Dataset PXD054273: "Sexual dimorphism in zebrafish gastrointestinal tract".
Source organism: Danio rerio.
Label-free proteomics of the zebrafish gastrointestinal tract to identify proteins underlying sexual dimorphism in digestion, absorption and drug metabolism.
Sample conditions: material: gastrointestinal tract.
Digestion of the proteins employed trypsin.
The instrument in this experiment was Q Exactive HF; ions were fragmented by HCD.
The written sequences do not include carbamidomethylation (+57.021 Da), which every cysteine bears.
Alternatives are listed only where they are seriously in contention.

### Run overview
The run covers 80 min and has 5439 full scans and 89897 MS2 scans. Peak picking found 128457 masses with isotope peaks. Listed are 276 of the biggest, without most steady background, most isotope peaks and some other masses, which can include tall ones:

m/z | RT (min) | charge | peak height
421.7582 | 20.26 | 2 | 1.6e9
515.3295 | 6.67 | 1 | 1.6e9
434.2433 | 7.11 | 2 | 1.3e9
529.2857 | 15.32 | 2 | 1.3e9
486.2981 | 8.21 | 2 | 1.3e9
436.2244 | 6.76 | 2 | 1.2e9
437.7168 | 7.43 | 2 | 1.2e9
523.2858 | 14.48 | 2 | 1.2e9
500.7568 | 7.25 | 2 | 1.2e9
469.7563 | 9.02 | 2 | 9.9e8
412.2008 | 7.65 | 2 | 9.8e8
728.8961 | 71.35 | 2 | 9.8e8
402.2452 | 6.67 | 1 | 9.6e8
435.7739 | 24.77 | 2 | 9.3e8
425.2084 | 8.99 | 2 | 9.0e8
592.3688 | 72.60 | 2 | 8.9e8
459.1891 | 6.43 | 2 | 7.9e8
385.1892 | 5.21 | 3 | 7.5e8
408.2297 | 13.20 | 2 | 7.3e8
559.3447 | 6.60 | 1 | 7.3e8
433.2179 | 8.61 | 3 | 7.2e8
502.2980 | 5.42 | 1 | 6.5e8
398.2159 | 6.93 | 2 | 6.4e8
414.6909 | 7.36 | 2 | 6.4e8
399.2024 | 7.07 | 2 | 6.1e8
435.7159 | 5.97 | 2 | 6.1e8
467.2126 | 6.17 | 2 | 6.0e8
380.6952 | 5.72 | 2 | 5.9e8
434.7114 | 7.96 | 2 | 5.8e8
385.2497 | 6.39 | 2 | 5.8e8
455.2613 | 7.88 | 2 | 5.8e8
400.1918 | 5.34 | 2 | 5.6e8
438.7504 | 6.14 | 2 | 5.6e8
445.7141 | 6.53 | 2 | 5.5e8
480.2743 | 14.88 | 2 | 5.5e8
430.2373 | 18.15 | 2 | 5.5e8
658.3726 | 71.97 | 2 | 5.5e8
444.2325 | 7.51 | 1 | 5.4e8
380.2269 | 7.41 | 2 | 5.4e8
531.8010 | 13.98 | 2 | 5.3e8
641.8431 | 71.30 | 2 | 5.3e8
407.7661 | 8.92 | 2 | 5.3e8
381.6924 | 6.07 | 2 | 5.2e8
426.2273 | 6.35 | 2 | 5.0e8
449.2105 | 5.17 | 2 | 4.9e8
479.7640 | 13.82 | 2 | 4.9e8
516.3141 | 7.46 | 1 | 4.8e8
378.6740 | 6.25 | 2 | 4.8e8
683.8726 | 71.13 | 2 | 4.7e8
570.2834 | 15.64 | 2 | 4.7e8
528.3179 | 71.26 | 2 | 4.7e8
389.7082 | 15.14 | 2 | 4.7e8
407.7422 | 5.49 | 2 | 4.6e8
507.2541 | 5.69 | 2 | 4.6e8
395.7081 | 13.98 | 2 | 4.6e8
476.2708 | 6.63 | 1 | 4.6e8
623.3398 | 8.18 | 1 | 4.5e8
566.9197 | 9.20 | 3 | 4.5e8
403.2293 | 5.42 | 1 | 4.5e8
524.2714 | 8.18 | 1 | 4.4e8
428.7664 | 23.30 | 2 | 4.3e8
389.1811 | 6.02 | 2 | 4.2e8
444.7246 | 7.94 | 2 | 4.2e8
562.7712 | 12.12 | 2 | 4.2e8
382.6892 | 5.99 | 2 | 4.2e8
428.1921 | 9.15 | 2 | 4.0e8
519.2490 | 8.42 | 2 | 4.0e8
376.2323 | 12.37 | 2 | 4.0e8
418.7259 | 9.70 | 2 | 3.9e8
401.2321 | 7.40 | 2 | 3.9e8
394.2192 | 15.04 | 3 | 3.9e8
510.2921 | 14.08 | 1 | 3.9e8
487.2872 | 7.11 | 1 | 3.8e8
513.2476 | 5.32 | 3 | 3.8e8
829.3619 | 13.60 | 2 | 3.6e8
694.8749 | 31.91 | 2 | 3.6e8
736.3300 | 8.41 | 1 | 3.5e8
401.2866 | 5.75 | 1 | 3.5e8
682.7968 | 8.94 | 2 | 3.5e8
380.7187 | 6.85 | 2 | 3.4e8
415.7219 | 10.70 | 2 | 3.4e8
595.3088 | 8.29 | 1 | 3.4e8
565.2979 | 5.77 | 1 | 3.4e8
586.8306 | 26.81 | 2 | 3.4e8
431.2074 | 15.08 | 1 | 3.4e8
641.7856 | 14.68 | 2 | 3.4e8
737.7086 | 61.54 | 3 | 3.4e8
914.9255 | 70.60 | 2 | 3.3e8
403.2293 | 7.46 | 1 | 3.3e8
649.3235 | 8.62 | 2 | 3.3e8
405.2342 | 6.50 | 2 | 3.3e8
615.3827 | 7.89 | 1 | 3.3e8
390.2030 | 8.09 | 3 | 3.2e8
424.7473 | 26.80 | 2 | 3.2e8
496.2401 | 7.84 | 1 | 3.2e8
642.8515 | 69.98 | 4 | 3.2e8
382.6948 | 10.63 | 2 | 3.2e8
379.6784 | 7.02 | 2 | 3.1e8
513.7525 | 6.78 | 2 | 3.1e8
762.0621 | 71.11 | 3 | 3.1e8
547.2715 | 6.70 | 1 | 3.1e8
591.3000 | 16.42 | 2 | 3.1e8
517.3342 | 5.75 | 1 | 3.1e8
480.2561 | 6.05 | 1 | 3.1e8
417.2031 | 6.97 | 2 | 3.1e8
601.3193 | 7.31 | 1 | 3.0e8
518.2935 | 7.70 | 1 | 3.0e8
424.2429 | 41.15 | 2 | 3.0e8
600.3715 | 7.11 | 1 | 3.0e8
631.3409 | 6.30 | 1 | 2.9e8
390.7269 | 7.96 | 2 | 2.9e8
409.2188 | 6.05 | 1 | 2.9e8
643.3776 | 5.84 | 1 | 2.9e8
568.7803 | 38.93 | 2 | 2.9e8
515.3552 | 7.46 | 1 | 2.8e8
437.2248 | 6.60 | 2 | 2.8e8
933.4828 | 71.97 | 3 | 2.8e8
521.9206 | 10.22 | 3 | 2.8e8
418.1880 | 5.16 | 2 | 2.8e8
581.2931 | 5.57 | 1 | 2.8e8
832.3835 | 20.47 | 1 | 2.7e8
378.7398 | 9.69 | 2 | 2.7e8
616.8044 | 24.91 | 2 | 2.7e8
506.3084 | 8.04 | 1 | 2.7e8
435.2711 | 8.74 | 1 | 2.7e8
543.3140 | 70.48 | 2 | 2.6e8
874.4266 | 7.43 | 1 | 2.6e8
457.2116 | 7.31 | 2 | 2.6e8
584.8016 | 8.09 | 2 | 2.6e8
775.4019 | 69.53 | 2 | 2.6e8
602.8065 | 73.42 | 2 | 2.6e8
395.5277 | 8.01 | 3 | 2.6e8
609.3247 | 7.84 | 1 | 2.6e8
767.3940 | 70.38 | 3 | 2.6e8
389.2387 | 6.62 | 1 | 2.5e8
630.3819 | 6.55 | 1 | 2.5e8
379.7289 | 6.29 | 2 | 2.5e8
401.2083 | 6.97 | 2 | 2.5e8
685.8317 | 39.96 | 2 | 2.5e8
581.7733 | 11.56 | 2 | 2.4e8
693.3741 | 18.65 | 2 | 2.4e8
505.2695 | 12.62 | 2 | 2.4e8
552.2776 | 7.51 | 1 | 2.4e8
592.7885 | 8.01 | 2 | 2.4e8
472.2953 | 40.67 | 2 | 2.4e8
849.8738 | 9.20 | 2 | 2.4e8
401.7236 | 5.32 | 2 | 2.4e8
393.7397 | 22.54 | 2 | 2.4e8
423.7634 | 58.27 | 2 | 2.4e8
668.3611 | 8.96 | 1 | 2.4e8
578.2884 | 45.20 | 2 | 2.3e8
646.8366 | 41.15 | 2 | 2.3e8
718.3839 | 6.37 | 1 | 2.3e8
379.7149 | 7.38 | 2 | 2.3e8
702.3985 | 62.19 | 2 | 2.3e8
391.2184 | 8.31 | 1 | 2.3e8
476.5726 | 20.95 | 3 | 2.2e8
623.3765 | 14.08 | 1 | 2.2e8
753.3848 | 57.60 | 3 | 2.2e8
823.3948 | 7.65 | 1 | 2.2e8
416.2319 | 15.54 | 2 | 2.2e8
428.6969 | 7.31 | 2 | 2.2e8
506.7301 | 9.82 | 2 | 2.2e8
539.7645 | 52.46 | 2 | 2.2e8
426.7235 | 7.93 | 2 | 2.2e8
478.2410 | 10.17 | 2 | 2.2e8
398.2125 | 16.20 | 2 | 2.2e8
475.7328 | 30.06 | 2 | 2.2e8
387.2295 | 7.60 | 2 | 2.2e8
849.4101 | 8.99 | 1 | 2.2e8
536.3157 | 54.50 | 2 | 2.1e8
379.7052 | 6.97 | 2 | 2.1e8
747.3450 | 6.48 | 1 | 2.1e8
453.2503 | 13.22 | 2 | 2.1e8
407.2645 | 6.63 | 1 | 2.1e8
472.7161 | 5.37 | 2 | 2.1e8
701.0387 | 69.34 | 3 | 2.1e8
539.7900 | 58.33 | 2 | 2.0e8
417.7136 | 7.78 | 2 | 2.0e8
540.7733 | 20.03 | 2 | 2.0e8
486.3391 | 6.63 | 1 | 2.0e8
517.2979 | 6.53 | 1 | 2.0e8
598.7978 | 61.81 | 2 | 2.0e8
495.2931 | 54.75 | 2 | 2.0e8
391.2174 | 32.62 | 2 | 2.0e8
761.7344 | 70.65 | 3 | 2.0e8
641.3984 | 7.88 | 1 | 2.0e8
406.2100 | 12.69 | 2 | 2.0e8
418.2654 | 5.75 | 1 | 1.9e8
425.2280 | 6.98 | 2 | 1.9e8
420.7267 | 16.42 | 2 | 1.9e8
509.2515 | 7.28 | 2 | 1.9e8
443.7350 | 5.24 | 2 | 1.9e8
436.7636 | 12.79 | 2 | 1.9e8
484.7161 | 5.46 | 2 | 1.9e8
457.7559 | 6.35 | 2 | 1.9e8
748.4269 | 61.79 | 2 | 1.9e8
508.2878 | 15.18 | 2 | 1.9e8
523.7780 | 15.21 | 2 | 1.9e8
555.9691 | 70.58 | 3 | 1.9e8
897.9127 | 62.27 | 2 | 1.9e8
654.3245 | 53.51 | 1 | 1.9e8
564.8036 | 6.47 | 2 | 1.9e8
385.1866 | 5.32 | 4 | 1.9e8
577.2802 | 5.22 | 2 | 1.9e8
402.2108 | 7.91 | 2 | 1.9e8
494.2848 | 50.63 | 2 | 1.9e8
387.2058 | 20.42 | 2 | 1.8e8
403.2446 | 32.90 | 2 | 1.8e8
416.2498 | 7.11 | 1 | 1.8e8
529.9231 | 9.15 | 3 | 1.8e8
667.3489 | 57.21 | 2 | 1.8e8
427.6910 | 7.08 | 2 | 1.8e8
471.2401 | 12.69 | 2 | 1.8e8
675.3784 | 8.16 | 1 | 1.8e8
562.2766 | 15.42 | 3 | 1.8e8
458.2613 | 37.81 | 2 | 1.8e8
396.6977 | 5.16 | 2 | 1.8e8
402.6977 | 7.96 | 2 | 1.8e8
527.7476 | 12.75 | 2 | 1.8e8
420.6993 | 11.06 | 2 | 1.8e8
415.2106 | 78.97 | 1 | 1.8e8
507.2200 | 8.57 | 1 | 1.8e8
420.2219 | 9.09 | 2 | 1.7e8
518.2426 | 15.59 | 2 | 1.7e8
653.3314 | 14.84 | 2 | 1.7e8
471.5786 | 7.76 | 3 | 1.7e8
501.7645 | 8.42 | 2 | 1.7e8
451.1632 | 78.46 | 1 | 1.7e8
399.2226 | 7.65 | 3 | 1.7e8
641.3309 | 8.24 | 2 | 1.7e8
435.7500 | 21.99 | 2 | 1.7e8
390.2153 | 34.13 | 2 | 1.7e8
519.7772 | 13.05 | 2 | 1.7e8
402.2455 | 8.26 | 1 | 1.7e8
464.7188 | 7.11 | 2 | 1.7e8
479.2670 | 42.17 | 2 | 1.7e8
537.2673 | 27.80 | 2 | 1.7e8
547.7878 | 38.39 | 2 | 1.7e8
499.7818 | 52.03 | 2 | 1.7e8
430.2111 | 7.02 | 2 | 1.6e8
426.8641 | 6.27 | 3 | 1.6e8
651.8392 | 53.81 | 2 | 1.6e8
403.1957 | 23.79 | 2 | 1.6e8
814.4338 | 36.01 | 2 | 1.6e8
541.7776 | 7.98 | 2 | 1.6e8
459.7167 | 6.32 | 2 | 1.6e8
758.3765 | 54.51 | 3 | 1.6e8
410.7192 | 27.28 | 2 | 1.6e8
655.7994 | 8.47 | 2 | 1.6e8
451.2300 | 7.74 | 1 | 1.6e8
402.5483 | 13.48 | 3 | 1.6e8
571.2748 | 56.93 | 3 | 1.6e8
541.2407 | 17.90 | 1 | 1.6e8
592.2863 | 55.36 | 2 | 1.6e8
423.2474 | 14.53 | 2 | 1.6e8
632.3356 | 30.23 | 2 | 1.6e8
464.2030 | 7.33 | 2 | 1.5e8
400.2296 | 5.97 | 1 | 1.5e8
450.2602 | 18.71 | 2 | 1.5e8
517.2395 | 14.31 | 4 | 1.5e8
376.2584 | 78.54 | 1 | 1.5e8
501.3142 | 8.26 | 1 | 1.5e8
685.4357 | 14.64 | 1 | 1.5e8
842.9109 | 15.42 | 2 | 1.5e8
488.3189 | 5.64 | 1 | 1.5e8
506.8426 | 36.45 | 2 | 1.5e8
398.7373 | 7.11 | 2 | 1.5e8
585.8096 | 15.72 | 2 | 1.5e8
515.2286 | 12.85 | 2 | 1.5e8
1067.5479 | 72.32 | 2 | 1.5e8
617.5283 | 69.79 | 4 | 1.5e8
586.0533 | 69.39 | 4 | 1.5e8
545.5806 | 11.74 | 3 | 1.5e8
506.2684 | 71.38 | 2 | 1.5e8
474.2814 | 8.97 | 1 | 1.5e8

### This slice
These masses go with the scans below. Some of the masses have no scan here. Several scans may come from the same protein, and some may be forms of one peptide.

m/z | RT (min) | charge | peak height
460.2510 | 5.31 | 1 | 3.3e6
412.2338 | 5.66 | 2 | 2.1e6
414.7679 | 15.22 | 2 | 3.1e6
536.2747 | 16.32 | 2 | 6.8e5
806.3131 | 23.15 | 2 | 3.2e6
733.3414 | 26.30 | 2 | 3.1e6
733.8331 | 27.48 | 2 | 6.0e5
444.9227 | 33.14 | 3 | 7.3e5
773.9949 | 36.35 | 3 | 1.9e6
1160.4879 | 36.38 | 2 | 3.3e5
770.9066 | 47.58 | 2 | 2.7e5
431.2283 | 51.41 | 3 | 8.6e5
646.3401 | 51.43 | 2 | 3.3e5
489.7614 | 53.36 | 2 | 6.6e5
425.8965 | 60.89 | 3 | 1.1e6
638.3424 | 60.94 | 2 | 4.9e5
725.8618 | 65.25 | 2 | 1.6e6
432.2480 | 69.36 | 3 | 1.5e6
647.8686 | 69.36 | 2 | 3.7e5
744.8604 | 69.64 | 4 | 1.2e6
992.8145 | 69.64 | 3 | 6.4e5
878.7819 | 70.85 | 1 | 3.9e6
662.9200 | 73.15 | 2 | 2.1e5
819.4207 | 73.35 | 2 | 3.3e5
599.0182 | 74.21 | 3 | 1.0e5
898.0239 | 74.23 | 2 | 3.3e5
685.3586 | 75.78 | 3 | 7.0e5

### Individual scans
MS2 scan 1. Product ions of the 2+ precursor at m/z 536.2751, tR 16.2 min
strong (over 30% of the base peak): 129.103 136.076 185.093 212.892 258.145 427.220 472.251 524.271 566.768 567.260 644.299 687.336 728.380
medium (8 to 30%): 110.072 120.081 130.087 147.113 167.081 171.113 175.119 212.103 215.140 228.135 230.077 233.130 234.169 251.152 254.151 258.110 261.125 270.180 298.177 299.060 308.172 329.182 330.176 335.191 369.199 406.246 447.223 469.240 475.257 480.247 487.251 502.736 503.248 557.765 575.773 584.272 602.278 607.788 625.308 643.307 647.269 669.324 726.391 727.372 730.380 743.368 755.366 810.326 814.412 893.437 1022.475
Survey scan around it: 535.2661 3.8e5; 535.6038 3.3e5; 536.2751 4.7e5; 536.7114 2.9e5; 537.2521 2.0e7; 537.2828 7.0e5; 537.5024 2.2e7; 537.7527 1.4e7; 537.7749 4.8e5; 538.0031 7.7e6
Labelled peaks:
| m/z | ion |
|---|---|
| 175.119 | y1+ |
| 258.145 | b3+ |
| 329.182 | b4+ |
| 472.251 | y4+ |
| 644.299 | y6+ |
| 743.368 | y7+ |
| 814.412 | y8+ |
Suggested sequence: SGIAVGDPEAR
ID confidence: highly likely
Alternative assignments: n/a

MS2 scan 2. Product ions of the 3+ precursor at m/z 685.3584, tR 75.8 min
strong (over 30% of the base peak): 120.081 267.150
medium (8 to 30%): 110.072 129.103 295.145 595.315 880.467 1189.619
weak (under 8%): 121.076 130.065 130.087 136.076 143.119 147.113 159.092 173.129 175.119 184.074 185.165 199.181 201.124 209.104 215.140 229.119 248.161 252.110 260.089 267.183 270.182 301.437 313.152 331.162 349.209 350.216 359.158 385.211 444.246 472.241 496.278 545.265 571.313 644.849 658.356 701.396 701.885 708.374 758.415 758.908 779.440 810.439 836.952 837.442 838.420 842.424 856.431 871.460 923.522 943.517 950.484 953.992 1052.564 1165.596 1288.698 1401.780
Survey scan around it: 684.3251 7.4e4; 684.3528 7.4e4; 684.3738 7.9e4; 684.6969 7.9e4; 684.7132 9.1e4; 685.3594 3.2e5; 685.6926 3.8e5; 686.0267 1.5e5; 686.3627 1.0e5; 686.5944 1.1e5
Labelled peaks:
| m/z | ion |
|---|---|
| 110.072 | Imm-H |
| 120.081 | Imm-F |
| 129.103 | y1-H2O+ |
| 130.087 | y1-NH3+ |
| 147.113 | y1+ |
| 215.140 | internal LT |
| 248.161 | y2+ |
| 260.089 | internal SDG |
| 267.150 | a2+ |
| 270.182 | internal GVL |
| 295.145 | b2+ |
| 349.209 | y3+ |
| 359.158 | internal SDGV |
| 385.211 | internal DGVL |
| 496.278 | y4+ |
| 595.315 | y10++ |
| 644.849 | y11++ |
| 701.396 | y12++ |
| 779.440 | y14++ |
| 810.439 | y7+ |
| 836.952 | y15++ |
| 871.460 | y16-H2O++ |
| 880.467 | y16++ |
| 923.522 | y8+ |
| 953.992 | y17++ |
| 1052.564 | y9+ |
| 1189.619 | y10+ |
| 1288.698 | y11+ |
| 1401.780 | y12+ |
Suggested sequence: FFSDGVLVHELTNVFTTK
ID confidence: almost certain
Alternative assignments: n/a

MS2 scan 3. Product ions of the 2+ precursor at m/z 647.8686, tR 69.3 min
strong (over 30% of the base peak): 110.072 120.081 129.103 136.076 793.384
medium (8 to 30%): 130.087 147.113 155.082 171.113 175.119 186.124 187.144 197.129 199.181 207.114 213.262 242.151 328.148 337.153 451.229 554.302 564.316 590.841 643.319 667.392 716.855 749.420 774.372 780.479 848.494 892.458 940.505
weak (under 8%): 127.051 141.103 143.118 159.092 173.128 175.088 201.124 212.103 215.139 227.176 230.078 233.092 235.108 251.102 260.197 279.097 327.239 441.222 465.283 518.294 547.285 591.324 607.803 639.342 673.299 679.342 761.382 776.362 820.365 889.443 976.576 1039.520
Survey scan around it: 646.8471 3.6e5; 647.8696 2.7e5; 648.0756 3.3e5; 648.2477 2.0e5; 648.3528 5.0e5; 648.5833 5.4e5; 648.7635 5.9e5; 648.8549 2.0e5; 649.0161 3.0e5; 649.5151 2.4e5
Labelled peaks:
| m/z | ion |
|---|---|
| 110.072 | Imm-H |
| 143.118 | a2+ |
| 171.113 | b2+ |
| 175.119 | y1+ |
| 242.151 | b3+ |
| 441.222 | y3+ |
| 518.294 | y8-H2O++ |
| 554.302 | y4+ |
| 591.324 | y10++ |
| 667.392 | y5+ |
| 780.479 | y6+ |
| 940.505 | y7+ |
Suggested sequence: LGALCLLLEHR
ID confidence: almost certain
Alternative assignments: n/a
Another precursor seems to contribute: DGFKVVDQFLK/2 at m/z 648.35, with y1+ 147.113, y2+ 260.197, b5+ 547.285, y6+ 749.420, b7+ 761.382, y7+ 848.494, b8+ 889.443

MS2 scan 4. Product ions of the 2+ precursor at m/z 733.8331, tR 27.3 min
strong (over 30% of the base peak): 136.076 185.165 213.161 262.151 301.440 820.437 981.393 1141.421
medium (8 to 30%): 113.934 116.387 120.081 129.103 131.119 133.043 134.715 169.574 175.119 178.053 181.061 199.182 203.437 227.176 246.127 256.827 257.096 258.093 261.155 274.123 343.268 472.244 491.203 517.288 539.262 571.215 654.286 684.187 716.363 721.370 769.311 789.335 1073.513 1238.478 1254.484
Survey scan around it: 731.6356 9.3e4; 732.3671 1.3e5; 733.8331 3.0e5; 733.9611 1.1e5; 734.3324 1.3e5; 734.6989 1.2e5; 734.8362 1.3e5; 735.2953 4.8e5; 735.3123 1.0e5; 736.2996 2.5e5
Labelled peaks:
| m/z | ion |
|---|---|
| 133.043 | Imm-C(cam) |
| 136.076 | Imm-Y |
| 175.119 | y1+ |
| 185.165 | a2+ |
| 199.182 | internal II-CO |
| 213.161 | b2+ |
| 227.176 | internal II |
| 246.127 | internal IC-CO |
| 258.093 | internal CP |
| 262.151 | y2+ |
| 274.123 | internal IC |
| 491.203 | y8++ |
| 539.262 | y4+ |
| 571.215 | y9++ |
| 654.286 | y5+ |
| 769.311 | y6+ |
| 981.393 | y8+ |
| 1141.421 | y9+ |
Suggested sequence: VIICPDN(deam)DYNSR
ID confidence: almost certain
Alternative assignments: n/a

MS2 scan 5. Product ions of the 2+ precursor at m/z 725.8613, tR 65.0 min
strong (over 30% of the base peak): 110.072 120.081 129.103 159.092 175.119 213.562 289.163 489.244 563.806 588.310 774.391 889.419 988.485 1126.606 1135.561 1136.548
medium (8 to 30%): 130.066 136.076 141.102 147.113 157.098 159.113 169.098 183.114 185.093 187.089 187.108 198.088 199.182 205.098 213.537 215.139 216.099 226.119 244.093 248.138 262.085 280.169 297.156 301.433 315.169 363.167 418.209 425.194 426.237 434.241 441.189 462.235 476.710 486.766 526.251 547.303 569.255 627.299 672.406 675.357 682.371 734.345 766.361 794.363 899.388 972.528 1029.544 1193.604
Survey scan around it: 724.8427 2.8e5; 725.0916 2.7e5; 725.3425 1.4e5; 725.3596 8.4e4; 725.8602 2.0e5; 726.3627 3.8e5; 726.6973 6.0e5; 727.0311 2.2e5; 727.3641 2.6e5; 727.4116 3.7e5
Labelled peaks:
| m/z | ion |
|---|---|
| 120.081 | Imm-F |
| 159.092 | Imm-W |
| 159.113 | a2+ |
| 169.098 | b2-H2O+ |
| 175.119 | y1+ |
| 187.108 | b2+ |
| 198.088 | internal SQ-H2O |
| 216.099 | internal SQ |
| 244.093 | internal EN |
| 289.163 | y2+ |
| 297.156 | b3-H2O+ |
| 315.169 | b3+ |
| 363.167 | internal SQF |
| 418.209 | y3+ |
| 434.241 | a4+ |
| 462.235 | b4+ |
| 489.244 | y4+ |
| 588.310 | y5+ |
| 774.391 | y6+ |
| 889.419 | y7+ |
| 988.485 | y8+ |
| 1135.561 | y9+ |
Suggested sequence: VSQFVDWVAENR at M+1
ID confidence: almost certain
Alternative assignments: n/a

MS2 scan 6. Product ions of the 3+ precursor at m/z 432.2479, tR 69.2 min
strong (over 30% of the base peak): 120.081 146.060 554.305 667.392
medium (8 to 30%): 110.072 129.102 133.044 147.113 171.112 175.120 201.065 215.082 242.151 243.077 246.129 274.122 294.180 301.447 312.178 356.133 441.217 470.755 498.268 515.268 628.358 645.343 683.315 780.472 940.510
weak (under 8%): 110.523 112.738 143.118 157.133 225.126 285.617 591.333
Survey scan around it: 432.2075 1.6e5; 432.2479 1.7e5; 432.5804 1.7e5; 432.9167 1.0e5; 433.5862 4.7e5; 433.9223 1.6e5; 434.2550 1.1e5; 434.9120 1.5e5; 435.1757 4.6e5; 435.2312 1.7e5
The same neutral mass as scan 3, in a different charge state and at about the same time. Recurring here: that scan's b3+, y1+, y3+, y4+, y5+, y6+, y7+ and y10++.
Labelled peaks:
| m/z | ion |
|---|---|
| 110.072 | Imm-H |
| 133.044 | Imm-C(cam) |
| 143.118 | a2+ |
| 171.112 | b2+ |
| 175.120 | y1+ |
| 242.151 | b3+ |
| 312.178 | y2+ |
| 441.217 | y3+ |
| 470.755 | y7++ |
| 515.268 | b5+ |
| 554.305 | y4+ |
| 591.333 | y10++ |
| 628.358 | b6+ |
| 667.392 | y5+ |
| 780.472 | y6+ |
| 940.510 | y7+ |
Suggested sequence: LGALCLLLEHR
ID confidence: almost certain
Alternative assignments: n/a

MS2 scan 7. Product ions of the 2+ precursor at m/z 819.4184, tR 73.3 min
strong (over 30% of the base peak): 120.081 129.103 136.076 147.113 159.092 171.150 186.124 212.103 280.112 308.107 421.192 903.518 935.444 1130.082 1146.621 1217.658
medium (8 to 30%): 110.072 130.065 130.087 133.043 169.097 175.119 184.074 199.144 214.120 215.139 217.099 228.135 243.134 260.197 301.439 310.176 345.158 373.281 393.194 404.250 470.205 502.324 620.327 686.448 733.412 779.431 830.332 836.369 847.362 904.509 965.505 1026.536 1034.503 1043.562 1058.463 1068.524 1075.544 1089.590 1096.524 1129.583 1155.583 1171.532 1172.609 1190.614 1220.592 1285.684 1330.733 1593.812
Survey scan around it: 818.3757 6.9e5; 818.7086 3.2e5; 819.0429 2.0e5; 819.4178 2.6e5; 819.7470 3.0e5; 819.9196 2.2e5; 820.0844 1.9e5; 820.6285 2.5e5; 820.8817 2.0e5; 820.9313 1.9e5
Labelled peaks:
| m/z | ion |
|---|---|
| 120.081 | Imm-F |
| 129.103 | y1-H2O+ |
| 130.087 | y1-NH3+ |
| 133.043 | a1+ |
| 147.113 | y1+ |
| 159.092 | Imm-W |
| 260.197 | y2+ |
| 280.112 | a2+ |
| 308.107 | b2+ |
| 393.194 | a3+ |
| 404.250 | y4+ |
| 421.192 | b3+ |
| 620.327 | y6+ |
| 733.412 | y7+ |
| 903.518 | y9+ |
| 1089.590 | y10+ |
| 1129.583 | y11-NH3+ |
| 1146.621 | y11+ |
| 1217.658 | y12+ |
| 1330.733 | y13+ |
Suggested sequence: CFIAGWGLLSESGLK
ID confidence: almost certain
Alternative assignments: n/a

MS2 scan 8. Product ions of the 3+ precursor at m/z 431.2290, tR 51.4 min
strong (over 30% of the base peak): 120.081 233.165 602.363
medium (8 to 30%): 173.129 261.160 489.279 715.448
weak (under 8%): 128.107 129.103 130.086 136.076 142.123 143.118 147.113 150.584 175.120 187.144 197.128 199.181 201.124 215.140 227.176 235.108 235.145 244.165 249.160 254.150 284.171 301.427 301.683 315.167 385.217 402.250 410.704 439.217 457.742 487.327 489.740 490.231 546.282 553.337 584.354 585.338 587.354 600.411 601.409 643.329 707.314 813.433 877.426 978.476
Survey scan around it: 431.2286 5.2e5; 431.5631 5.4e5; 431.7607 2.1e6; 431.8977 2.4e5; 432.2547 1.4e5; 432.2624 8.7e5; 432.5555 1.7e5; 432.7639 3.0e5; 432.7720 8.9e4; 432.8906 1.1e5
Labelled peaks:
| m/z | ion |
|---|---|
| 120.081 | Imm-F |
| 129.103 | y1-H2O+ |
| 130.086 | y1-NH3+ |
| 147.113 | y1+ |
| 173.129 | a2+ |
| 201.124 | b2+ |
| 284.171 | y2+ |
| 410.704 | y6++ |
| 439.217 | y7++ |
| 457.742 | y8-CH4SO++ |
| 489.740 | y8++ |
| 546.282 | y9++ |
| 707.314 | y5+ |
| 877.426 | y7+ |
| 978.476 | y8+ |
Suggested sequence: SIITGIEM(ox)FHK
ID confidence: almost certain
Alternative assignments: n/a

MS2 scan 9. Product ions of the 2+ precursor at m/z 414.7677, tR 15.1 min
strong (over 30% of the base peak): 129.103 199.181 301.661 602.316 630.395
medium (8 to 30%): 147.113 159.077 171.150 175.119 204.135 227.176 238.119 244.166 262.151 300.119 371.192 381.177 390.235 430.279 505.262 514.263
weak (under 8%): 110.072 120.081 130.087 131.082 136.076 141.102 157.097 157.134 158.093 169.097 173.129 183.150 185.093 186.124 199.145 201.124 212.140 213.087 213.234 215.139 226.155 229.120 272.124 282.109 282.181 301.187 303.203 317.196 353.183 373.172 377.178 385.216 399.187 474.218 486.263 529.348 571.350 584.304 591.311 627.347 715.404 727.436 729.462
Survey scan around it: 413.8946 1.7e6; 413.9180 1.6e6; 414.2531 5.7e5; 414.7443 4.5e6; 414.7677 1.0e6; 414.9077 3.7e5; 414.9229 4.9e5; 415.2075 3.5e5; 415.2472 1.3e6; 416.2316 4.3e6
Labelled peaks:
| m/z | ion |
|---|---|
| 158.093 | y1-NH3+ |
| 171.150 | a2+ |
| 175.119 | y1+ |
| 199.145 | b2+ |
| 282.181 | b3-H2O+ |
| 317.196 | y3+ |
| 430.279 | y4+ |
| 529.348 | y5+ |
| 630.395 | y6+ |
| 729.462 | y7+ |
Suggested sequence: VVTVIAAR
ID confidence: highly likely
Alternative assignments: n/a

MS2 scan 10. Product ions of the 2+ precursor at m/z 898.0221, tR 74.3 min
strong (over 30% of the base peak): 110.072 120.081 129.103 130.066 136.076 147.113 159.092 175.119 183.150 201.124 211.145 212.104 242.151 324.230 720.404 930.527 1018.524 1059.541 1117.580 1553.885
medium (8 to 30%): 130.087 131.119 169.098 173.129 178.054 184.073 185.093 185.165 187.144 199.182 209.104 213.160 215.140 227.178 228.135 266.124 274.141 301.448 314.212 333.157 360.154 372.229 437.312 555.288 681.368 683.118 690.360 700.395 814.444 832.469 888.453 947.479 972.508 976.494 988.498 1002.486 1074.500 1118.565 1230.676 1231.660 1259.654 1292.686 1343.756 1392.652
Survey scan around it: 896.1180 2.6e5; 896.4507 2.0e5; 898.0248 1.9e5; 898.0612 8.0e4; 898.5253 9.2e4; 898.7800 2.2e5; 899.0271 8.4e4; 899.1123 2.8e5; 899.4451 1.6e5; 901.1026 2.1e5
Labelled peaks:
| m/z | ion |
|---|---|
| 129.103 | y1-H2O+ |
| 130.087 | y1-NH3+ |
| 147.113 | y1+ |
| 159.092 | Imm-W |
| 242.151 | b2+ |
| 324.230 | internal PII |
| 437.312 | internal PIIL |
| 720.404 | y13-NH3++ |
| 814.444 | y7-H2O+ |
| 832.469 | y7+ |
| 947.479 | y8+ |
| 1018.524 | y9+ |
| 1117.580 | y10+ |
| 1230.676 | y11+ |
| 1343.756 | y12+ |
| 1553.885 | y14+ |
Suggested sequence: IQPIILVADEGWTIVK
ID confidence: almost certain
Alternative assignments: n/a

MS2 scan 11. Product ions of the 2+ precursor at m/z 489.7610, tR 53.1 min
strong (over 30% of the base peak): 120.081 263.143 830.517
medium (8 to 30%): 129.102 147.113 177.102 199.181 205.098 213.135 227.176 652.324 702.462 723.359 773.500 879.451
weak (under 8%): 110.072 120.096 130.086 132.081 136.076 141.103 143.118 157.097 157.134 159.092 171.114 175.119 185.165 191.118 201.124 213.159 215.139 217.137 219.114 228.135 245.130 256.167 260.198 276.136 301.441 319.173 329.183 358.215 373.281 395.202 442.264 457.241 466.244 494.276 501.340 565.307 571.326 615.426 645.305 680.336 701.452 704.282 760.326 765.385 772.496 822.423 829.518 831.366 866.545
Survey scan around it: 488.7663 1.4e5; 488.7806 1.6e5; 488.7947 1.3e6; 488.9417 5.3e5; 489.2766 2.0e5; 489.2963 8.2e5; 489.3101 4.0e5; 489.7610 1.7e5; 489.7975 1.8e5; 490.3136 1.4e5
Labelled peaks:
| m/z | ion |
|---|---|
| 120.081 | Imm-F |
| 129.102 | a2+ |
| 157.097 | b2+ |
| 159.092 | Imm-W |
| 175.119 | y1+ |
| 228.135 | internal GVA |
| 256.167 | b3+ |
| 319.173 | y3+ |
| 466.244 | y4+ |
| 652.324 | y5+ |
| 723.359 | y6+ |
| 822.423 | y7+ |
| 879.451 | y8+ |
Suggested sequence: VGVAWFGSR
ID confidence: almost certain
Alternative assignments: n/a
Another precursor seems to contribute: FGASLQILK/2 at m/z 488.79, with y1+ 147.113, b2+ 205.098, y2+ 260.198, b3+ 276.136, y3+ 373.281, y4+ 501.340, y7+ 772.496, y8+ 829.518

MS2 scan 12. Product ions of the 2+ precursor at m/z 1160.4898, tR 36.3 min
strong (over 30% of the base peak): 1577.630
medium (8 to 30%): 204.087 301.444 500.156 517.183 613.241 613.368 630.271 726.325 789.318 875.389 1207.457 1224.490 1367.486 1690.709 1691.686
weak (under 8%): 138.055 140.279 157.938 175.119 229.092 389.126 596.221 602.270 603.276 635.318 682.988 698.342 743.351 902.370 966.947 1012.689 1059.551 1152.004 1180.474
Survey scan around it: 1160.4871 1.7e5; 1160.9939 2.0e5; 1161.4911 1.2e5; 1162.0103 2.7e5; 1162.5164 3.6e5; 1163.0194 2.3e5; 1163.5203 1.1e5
Labelled peaks:
| m/z | ion |
|---|---|
| 175.119 | y1+ |
| 229.092 | b2+ |
| 389.126 | b3+ |
| 500.156 | b5-NH3+ |
| 517.183 | b5+ |
| 602.270 | a6+ |
| 613.241 | b6-NH3+ |
| 630.271 | b6+ |
| 726.325 | b7-NH3+ |
| 743.351 | b7+ |
| 789.318 | y13++ |
| 875.389 | y7+ |
| 1207.457 | y10+ |
| 1367.486 | y11+ |
| 1577.630 | y13+ |
| 1690.709 | y14+ |
Suggested sequence: NNCGALLPLCGCDSSCQTHR
ID confidence: highly likely
Alternative assignments: n/a

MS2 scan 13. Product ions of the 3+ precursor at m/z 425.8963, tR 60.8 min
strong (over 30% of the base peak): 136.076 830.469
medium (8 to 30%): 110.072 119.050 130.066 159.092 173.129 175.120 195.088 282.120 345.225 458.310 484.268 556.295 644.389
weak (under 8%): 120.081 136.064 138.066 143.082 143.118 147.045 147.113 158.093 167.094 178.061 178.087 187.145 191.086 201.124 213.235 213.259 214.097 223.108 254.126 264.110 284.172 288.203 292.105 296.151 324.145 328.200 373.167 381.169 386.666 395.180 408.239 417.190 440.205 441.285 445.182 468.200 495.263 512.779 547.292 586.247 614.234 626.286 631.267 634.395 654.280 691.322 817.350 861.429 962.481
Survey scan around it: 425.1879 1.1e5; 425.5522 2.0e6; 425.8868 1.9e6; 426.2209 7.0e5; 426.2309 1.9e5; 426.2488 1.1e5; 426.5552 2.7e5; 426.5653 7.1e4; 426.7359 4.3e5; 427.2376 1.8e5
Against scan 8, this peptide measures about 16.00 Da lighter. Shared peaks include scan 8's b2+, y1+ and y2+. Moved by the same mass: scan 8's y5+ to 691.322, y7+ to 861.429, y8+ to 962.481.
Labelled peaks:
| m/z | ion |
|---|---|
| 110.072 | Imm-H |
| 120.081 | Imm-F |
| 147.113 | y1+ |
| 173.129 | a2+ |
| 201.124 | b2+ |
| 284.172 | y2+ |
| 691.322 | y5+ |
| 861.429 | y7+ |
| 962.481 | y8+ |
Suggested sequence: SIITGIEMFHK
ID confidence: more likely than not
Alternative assignments: n/a

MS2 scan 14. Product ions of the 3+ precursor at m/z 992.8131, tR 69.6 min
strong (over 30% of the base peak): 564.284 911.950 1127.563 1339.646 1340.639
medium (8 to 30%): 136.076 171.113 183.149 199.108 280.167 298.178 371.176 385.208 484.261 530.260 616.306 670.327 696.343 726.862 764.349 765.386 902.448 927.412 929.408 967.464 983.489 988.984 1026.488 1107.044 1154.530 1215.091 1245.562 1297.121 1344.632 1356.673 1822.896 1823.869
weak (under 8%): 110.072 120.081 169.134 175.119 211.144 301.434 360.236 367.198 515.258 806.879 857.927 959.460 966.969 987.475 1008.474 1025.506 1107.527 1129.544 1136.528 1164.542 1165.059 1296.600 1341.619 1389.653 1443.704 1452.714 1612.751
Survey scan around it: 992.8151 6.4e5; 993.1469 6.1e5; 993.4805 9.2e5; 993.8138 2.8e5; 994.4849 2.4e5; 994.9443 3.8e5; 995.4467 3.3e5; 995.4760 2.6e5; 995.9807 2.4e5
Labelled peaks:
| m/z | ion |
|---|---|
| 110.072 | Imm-H |
| 120.081 | Imm-F |
| 136.076 | Imm-Y |
| 171.113 | a2+ |
| 183.149 | internal PI-CO |
| 199.108 | b2+ |
| 211.144 | internal PI |
| 280.167 | b3-H2O+ |
| 298.178 | b3+ |
| 360.236 | y3+ |
| 367.198 | b4-H2O+ |
| 371.176 | internal PIC |
| 385.208 | b4+ |
| 484.261 | internal PICL |
| 530.260 | b5-H2O+ |
| 564.284 | y10++ |
| 670.327 | y12++ |
| 696.343 | internal PICLPD |
| 726.862 | y13++ |
| 764.349 | b7+ |
| 765.386 | y6+ |
| 806.879 | y14++ |
| 902.448 | y7+ |
| 911.950 | y16++ |
| 927.412 | b8+ |
| 966.969 | y17-H2O++ |
| 967.464 | y17-NH3++ |
| 1008.474 | b9-H2O+ |
| 1025.506 | y18++ |
| 1026.488 | b9+ |
| 1107.044 | y19++ |
| 1127.563 | y10+ |
| 1136.528 | b10-H2O+ |
| 1154.530 | b10+ |
| 1164.542 | y20++ |
| 1215.091 | y21++ |
| 1296.600 | y22++ |
| 1339.646 | y12+ |
| 1340.639 | y12+ iso1 |
| 1389.653 | y24++ |
| 1452.714 | y13+ |
| 1612.751 | y14+ |
| 1822.896 | y16+ |
Suggested sequence: TPVSYTDYVQPICLPDPGAHFEEGRK
ID confidence: almost certain
Alternative assignments: n/a

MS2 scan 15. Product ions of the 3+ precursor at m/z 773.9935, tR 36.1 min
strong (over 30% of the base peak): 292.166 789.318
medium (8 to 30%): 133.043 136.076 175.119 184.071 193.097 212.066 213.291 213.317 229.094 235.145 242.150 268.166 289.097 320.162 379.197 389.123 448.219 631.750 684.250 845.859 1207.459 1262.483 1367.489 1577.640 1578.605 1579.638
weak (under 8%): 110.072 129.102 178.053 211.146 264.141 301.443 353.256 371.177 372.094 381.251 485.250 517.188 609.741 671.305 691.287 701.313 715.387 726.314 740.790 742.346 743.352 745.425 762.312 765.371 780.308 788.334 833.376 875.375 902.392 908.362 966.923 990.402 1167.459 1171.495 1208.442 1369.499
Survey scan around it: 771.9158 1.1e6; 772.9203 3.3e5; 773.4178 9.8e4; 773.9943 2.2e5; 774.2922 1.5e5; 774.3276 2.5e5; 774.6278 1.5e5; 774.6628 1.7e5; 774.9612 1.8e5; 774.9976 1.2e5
The same neutral mass as scan 12, at another charge and at about the same time. Recurring here: that scan's b5+, b7+, y1+, y7+, y10+, y11+, y13+ and y13++.
Labelled peaks:
| m/z | ion |
|---|---|
| 110.072 | Imm-H |
| 133.043 | Imm-C(cam) |
| 175.119 | y1+ |
| 211.146 | internal LP |
| 212.066 | b2-NH3+ |
| 229.094 | b2+ |
| 242.150 | internal GAL |
| 289.097 | internal CQ |
| 371.177 | internal PLC |
| 372.094 | b3-NH3+ |
| 389.123 | b3+ |
| 517.188 | b5+ |
| 684.250 | y11++ |
| 701.313 | y5+ |
| 726.314 | b7-NH3+ |
| 740.790 | y12++ |
| 743.352 | b7+ |
| 780.308 | y13-H2O++ |
| 789.318 | y13++ |
| 845.859 | y14++ |
| 875.375 | y7+ |
| 902.392 | y15++ |
| 990.402 | y8+ |
| 1207.459 | y10+ |
| 1367.489 | y11+ |
| 1577.640 | y13+ |
Suggested sequence: NNCGALLPLCGCDSSCQTHR
ID confidence: almost certain
Alternative assignments: n/a

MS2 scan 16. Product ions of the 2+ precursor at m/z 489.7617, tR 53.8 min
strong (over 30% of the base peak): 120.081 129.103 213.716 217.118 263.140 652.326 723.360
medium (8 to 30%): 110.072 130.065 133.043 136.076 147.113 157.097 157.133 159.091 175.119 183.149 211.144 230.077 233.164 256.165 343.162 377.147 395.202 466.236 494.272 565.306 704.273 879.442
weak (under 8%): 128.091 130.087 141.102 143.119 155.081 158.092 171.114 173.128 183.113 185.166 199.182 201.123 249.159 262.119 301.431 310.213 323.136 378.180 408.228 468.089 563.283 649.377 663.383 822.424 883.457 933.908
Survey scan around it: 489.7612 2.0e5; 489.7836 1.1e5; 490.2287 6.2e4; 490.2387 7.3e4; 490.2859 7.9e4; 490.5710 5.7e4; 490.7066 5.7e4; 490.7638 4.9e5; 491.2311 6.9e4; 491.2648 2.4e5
The same precursor as scan 11. Recurring here: that scan's b2+, b3+, y1+, y4+, y5+, y6+, y7+ and y8+.
Labelled peaks:
| m/z | ion |
|---|---|
| 120.081 | Imm-F |
| 129.103 | a2+ |
| 157.097 | b2+ |
| 158.092 | y1-NH3+ |
| 159.091 | Imm-W |
| 175.119 | y1+ |
| 256.165 | b3+ |
| 466.236 | y4+ |
| 652.326 | y5+ |
| 723.360 | y6+ |
| 822.424 | y7+ |
| 879.442 | y8+ |
Suggested sequence: VGVAWFGSR
ID confidence: almost certain
Alternative assignments: n/a

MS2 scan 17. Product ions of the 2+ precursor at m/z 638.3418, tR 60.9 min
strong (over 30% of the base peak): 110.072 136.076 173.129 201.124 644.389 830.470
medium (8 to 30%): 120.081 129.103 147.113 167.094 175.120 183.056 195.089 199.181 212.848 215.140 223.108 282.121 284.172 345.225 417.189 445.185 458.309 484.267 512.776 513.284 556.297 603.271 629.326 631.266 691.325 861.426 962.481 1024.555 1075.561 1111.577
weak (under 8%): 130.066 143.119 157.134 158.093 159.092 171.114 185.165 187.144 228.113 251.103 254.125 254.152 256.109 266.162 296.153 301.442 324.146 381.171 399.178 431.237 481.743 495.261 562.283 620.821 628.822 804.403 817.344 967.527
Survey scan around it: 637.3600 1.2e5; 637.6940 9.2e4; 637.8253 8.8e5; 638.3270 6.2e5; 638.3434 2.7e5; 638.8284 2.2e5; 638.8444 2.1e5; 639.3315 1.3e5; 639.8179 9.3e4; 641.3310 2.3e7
Against scan 8, the neutral mass is about 16.00 Da lighter. Recurring here: that scan's b2+, y1+ and y2+. Shifted by that mass, divided by the ion's charge: scan 8's y5+ to 691.325, y7+ to 861.426, y8+ to 962.481, y8++ to 481.743.
Labelled peaks:
| m/z | ion |
|---|---|
| 110.072 | Imm-H |
| 120.081 | Imm-F |
| 129.103 | y1-H2O+ |
| 147.113 | y1+ |
| 173.129 | a2+ |
| 201.124 | b2+ |
| 266.162 | y2-H2O+ |
| 284.172 | y2+ |
| 431.237 | y3+ |
| 481.743 | y8++ |
| 562.283 | y4+ |
| 691.325 | y5+ |
| 804.403 | y6+ |
| 861.426 | y7+ |
| 962.481 | y8+ |
| 1075.561 | y9+ |
Suggested sequence: SIITGIEMFHK
ID confidence: almost certain
Alternative assignments: n/a
Another precursor seems to contribute: YSGHWWIGLR/2 at m/z 637.83, with y1+ 175.120, b2+ 251.103, y3+ 345.225, b4+ 445.185, y4+ 458.309, b5+ 631.266, y5+ 644.389, b6+ 817.344, y6+ 830.470, y7+ 967.527, y8+ 1024.555, y9+ 1111.577

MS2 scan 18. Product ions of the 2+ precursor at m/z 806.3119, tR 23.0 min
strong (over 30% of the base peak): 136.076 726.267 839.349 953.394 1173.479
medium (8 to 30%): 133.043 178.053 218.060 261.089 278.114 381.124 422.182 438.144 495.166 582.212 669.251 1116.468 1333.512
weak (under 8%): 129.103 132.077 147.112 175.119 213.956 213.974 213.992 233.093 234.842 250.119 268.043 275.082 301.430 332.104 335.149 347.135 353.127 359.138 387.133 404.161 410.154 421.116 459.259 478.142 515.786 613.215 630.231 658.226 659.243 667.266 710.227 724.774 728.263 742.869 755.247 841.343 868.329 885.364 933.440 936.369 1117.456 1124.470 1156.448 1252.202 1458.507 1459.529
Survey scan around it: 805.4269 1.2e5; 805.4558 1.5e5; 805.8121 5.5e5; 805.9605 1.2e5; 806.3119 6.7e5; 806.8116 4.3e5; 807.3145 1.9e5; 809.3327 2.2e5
Labelled peaks:
| m/z | ion |
|---|---|
| 133.043 | Imm-C(cam) |
| 136.076 | Imm-Y |
| 175.119 | y1+ |
| 218.060 | internal CG |
| 250.119 | a2+ |
| 261.089 | b2-NH3+ |
| 275.082 | internal NC |
| 278.114 | b2+ |
| 332.104 | internal NCG |
| 335.149 | y2+ |
| 381.124 | internal CGY |
| 410.154 | a3+ |
| 421.116 | b3-NH3+ |
| 422.182 | y3+ |
| 438.144 | b3+ |
| 478.142 | b4-NH3+ |
| 495.166 | b4+ |
| 582.212 | y4+ |
| 630.231 | a5+ |
| 658.226 | b5+ |
| 667.266 | y11++ |
| 669.251 | y5+ |
| 726.267 | y6+ |
| 755.247 | b6-NH3+ |
| 839.349 | y7+ |
| 868.329 | b7-NH3+ |
| 885.364 | b7+ |
| 936.369 | y8-NH3+ |
| 953.394 | y8+ |
| 1116.468 | y9+ |
| 1156.448 | y10-NH3+ |
| 1173.479 | y10+ |
| 1333.512 | y11+ |
Suggested sequence: YNCGYNLGSCSCR at M+1
ID confidence: almost certain
Alternative assignments: n/a

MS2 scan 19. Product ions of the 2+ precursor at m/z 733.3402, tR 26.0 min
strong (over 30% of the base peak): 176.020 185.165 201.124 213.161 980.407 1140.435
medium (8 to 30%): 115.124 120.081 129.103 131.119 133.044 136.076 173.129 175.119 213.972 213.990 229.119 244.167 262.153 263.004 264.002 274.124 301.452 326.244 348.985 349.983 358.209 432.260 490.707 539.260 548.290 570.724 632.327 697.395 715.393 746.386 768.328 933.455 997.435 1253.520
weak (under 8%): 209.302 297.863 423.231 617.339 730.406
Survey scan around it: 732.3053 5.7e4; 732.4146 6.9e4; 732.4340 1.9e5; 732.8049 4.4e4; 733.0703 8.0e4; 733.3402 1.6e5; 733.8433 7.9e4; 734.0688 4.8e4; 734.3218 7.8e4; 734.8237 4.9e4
Against scan 4, this peptide measures about 0.99 Da lighter. Recurring here: scan 4's b2+, y1+, y2+ and y4+. Shifted by that mass, divided by the ion's charge: scan 4's y6+ to 768.328, y8+ to 980.407, y8++ to 490.707, y9+ to 1140.435, y9++ to 570.724.
Labelled peaks:
| m/z | ion |
|---|---|
| 133.044 | Imm-C(cam) |
| 136.076 | Imm-Y |
| 175.119 | y1+ |
| 185.165 | a2+ |
| 213.161 | b2+ |
| 262.153 | y2+ |
| 274.124 | internal IC |
| 326.244 | b3+ |
| 490.707 | y8++ |
| 539.260 | y4+ |
| 570.724 | y9++ |
| 768.328 | y6+ |
| 980.407 | y8+ |
| 1140.435 | y9+ |
| 1253.520 | y10+ |
Suggested sequence: VIICPDNDYNSR
ID confidence: almost certain
Alternative assignments: n/a

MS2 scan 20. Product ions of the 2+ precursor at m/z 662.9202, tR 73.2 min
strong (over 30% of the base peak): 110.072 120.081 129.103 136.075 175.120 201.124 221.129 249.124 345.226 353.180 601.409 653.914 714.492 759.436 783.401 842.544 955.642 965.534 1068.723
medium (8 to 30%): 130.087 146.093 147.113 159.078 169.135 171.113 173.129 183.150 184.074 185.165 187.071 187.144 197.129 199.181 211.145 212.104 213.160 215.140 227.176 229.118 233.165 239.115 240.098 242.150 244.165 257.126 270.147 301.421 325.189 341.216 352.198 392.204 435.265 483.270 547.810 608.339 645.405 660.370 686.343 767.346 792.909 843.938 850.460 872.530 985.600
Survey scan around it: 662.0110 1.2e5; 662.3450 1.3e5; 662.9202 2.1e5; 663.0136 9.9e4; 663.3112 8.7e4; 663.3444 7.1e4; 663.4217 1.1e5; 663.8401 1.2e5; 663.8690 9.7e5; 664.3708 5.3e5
Labelled peaks:
| m/z | ion |
|---|---|
| 175.120 | y1+ |
| 239.115 | b2-H2O+ |
| 240.098 | b2-NH3+ |
| 257.126 | b2+ |
| 352.198 | b3-H2O+ |
| 353.180 | b3-NH3+ |
| 601.409 | y5+ |
| 653.914 | precursor-H2O++ |
| 714.492 | y6+ |
| 842.544 | y7+ |
| 955.642 | y8+ |
| 1068.723 | y9+ |
Suggested sequence: QQLLQLSLLLR
ID confidence: almost certain
Alternative assignments: n/a

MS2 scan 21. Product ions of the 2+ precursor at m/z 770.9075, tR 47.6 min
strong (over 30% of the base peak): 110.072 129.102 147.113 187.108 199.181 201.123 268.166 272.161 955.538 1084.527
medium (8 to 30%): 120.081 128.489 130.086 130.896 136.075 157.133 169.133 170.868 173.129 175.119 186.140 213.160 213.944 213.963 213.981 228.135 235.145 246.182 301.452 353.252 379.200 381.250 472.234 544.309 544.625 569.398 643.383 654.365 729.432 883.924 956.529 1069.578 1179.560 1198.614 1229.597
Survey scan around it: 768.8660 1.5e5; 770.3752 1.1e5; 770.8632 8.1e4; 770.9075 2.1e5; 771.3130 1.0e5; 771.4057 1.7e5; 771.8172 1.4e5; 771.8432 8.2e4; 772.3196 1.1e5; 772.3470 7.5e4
Labelled peaks:
| m/z | ion |
|---|---|
| 129.102 | y1-H2O+ |
| 130.086 | y1-NH3+ |
| 147.113 | y1+ |
| 173.129 | a2+ |
| 201.123 | b2+ |
| 246.182 | y2+ |
| 272.161 | b3+ |
| 472.234 | b5+ |
| 569.398 | y5+ |
| 729.432 | y6+ |
| 955.538 | y8+ |
| 1069.578 | y9+ |
| 1198.614 | y10+ |
Suggested sequence: SLAAENPECPLLVK
ID confidence: almost certain
Alternative assignments: n/a

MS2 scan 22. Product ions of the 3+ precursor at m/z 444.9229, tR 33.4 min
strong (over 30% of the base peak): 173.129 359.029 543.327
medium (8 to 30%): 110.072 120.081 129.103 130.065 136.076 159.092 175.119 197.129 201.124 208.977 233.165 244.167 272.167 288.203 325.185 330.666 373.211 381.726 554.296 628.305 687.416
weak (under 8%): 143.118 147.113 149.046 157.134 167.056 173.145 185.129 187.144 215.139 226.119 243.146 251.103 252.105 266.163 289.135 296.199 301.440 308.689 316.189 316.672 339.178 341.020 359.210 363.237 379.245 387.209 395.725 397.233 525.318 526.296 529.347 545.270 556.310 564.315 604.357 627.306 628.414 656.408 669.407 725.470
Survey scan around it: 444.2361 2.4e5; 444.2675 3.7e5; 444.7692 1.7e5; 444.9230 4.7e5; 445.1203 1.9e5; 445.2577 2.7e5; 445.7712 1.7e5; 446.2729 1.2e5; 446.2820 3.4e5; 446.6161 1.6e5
Labelled peaks:
| m/z | ion |
|---|---|
| 110.072 | Imm-H |
| 159.092 | Imm-W |
| 175.119 | y1+ |
| 266.163 | b2+ |
| 272.167 | y5++ |
| 288.203 | y2+ |
| 330.666 | b5-NH3++ |
| 339.178 | b5++ |
| 387.209 | b6-NH3++ |
| 395.725 | b6++ |
| 525.318 | y5-H2O+ |
| 526.296 | y5-NH3+ |
| 543.327 | y5+ |
| 656.408 | y6+ |
Suggested sequence: HKPQWLPSALR
ID confidence: highly likely
Alternative assignments: n/a

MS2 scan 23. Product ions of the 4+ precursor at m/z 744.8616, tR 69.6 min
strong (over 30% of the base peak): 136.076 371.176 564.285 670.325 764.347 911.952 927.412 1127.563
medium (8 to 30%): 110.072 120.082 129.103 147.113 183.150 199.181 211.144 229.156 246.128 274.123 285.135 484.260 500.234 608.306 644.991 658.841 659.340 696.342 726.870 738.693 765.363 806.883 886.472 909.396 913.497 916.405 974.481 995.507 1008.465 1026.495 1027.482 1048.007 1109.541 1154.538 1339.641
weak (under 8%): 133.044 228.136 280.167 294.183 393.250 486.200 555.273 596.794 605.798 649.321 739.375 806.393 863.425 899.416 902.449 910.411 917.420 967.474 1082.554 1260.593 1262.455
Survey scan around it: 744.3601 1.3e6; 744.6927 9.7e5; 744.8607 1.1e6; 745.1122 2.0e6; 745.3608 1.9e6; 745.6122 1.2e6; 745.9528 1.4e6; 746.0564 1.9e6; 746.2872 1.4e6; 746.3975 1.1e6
Same neutral mass as scan 14, at another charge and at about the same time. Shared peaks include scan 14's y7+, y10+, y10++, y12+, y12++, y13++, y14++ and y16++.
Labelled peaks:
| m/z | ion |
|---|---|
| 110.072 | Imm-H |
| 120.082 | Imm-F |
| 129.103 | y1-H2O+ |
| 133.044 | Imm-C(cam) |
| 136.076 | Imm-Y |
| 147.113 | y1+ |
| 183.150 | internal PI-CO |
| 211.144 | internal PI |
| 228.136 | internal VQ |
| 246.128 | internal IC-CO |
| 274.123 | internal IC |
| 280.167 | b3-H2O+ |
| 285.135 | internal HF |
| 371.176 | internal PIC |
| 484.260 | internal PICL |
| 486.200 | internal CLPD |
| 564.285 | y10++ |
| 608.306 | y16+++ |
| 649.321 | b6+ |
| 670.325 | y12++ |
| 696.342 | internal PICLPD |
| 726.870 | y13++ |
| 764.347 | b7+ |
| 806.883 | y14++ |
| 863.425 | y15++ |
| 899.416 | a8+ |
| 902.449 | y7+ |
| 909.396 | b8-H2O+ |
| 911.952 | y16++ |
| 927.412 | b8+ |
| 967.474 | y17-NH3++ |
| 1008.465 | b9-H2O+ |
| 1127.563 | y10+ |
| 1154.538 | b10+ |
| 1339.641 | y12+ |
Suggested sequence: TPVSYTDYVQPICLPDPGAHFEEGRK
ID confidence: highly likely
Alternative assignments: n/a

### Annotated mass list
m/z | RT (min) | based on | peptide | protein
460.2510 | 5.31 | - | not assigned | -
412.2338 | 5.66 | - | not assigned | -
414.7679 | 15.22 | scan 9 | VVTVIAAR | slc34a2a
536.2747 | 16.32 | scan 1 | SGIAVGDPEAR | slc34a2a
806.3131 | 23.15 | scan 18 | YNCGYNLGSCSCR at M+1 | CUB and zona pellucida-like domain-containing protein 1 isoform X1 (A0A8M6Z2F2)
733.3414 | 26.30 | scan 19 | VIICPDNDYNSR | CUB and zona pellucida-like domain-containing protein 1 isoform X1 (A0A8M6Z2F2)
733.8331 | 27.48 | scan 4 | VIICPDN(deam)DYNSR | CUB and zona pellucida-like domain-containing protein 1 isoform X1 (A0A8M6Z2F2)
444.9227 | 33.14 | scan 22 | HKPQWLPSALR | slc34a2a
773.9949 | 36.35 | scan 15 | NNCGALLPLCGCDSSCQTHR | CUB and zona pellucida-like domain-containing protein 1 isoform X1 (A0A8M6Z2F2)
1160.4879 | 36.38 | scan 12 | NNCGALLPLCGCDSSCQTHR | CUB and zona pellucida-like domain-containing protein 1 isoform X1 (A0A8M6Z2F2)
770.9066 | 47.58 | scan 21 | SLAAENPECPLLVK | prss59
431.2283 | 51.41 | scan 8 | SIITGIEM(ox)FHK | tufm
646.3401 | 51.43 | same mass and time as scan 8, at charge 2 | SIITGIEM(ox)FHK | tufm
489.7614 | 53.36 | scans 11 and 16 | VGVAWFGSR | llgl2
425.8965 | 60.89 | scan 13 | SIITGIEMFHK (uncertain) | tufm, if the peptide is right
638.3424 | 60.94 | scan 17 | SIITGIEMFHK | tufm
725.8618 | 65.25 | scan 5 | VSQFVDWVAENR at M+1 | tmprss15
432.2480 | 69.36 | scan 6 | LGALCLLLEHR | prss59
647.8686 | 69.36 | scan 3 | LGALCLLLEHR | prss59
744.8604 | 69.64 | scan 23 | TPVSYTDYVQPICLPDPGAHFEEGRK | tmprss15
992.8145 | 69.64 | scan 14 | TPVSYTDYVQPICLPDPGAHFEEGRK | tmprss15
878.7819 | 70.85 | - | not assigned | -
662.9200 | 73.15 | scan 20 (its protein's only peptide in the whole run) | QQLLQLSLLLR | tbc1d17 (rests on one peptide)
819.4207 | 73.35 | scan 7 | CFIAGWGLLSESGLK | tmprss15
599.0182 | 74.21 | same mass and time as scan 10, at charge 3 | IQPIILVADEGWTIVK | enpp4
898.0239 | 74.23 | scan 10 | IQPIILVADEGWTIVK | enpp4
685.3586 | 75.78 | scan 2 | FFSDGVLVHELTNVFTTK | enpp4

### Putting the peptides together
- Scans 1, 9 and 22: 3 peptides of Solute carrier family 34 member 2a (slc34a2a, Q9PTQ8). These scans cover residues 258-268, 540-550 and 568-575 of its 631 residues.
- Scans 2 and 10: 2 peptides of Bis(5'-adenosyl)-triphosphatase enpp4 (enpp4, Q566N0). These scans cover residues 58-75 and 315-330 of its 459 residues.
- Scans 3, 6 and 21: 2 peptides of Serine protease 16 (prss59, F1Q7G9). These scans cover residues 108-118 and 213-226 of its 488 residues.
- Scans 4, 12, 15, 18 and 19: 3 peptides of CUB and zona pellucida-like domain-containing protein 1 isoform X1 (LOC110437703, A0A8M6Z2F2). These scans cover residues 46-58, 93-112 and 535-546 of its 593 residues.
- Scans 5, 7, 14 and 23: 3 peptides of Enteropeptidase (tmprss15, A0AB32TAA8). These scans cover residues 882-922 and 1005-1016 of its 1025 residues.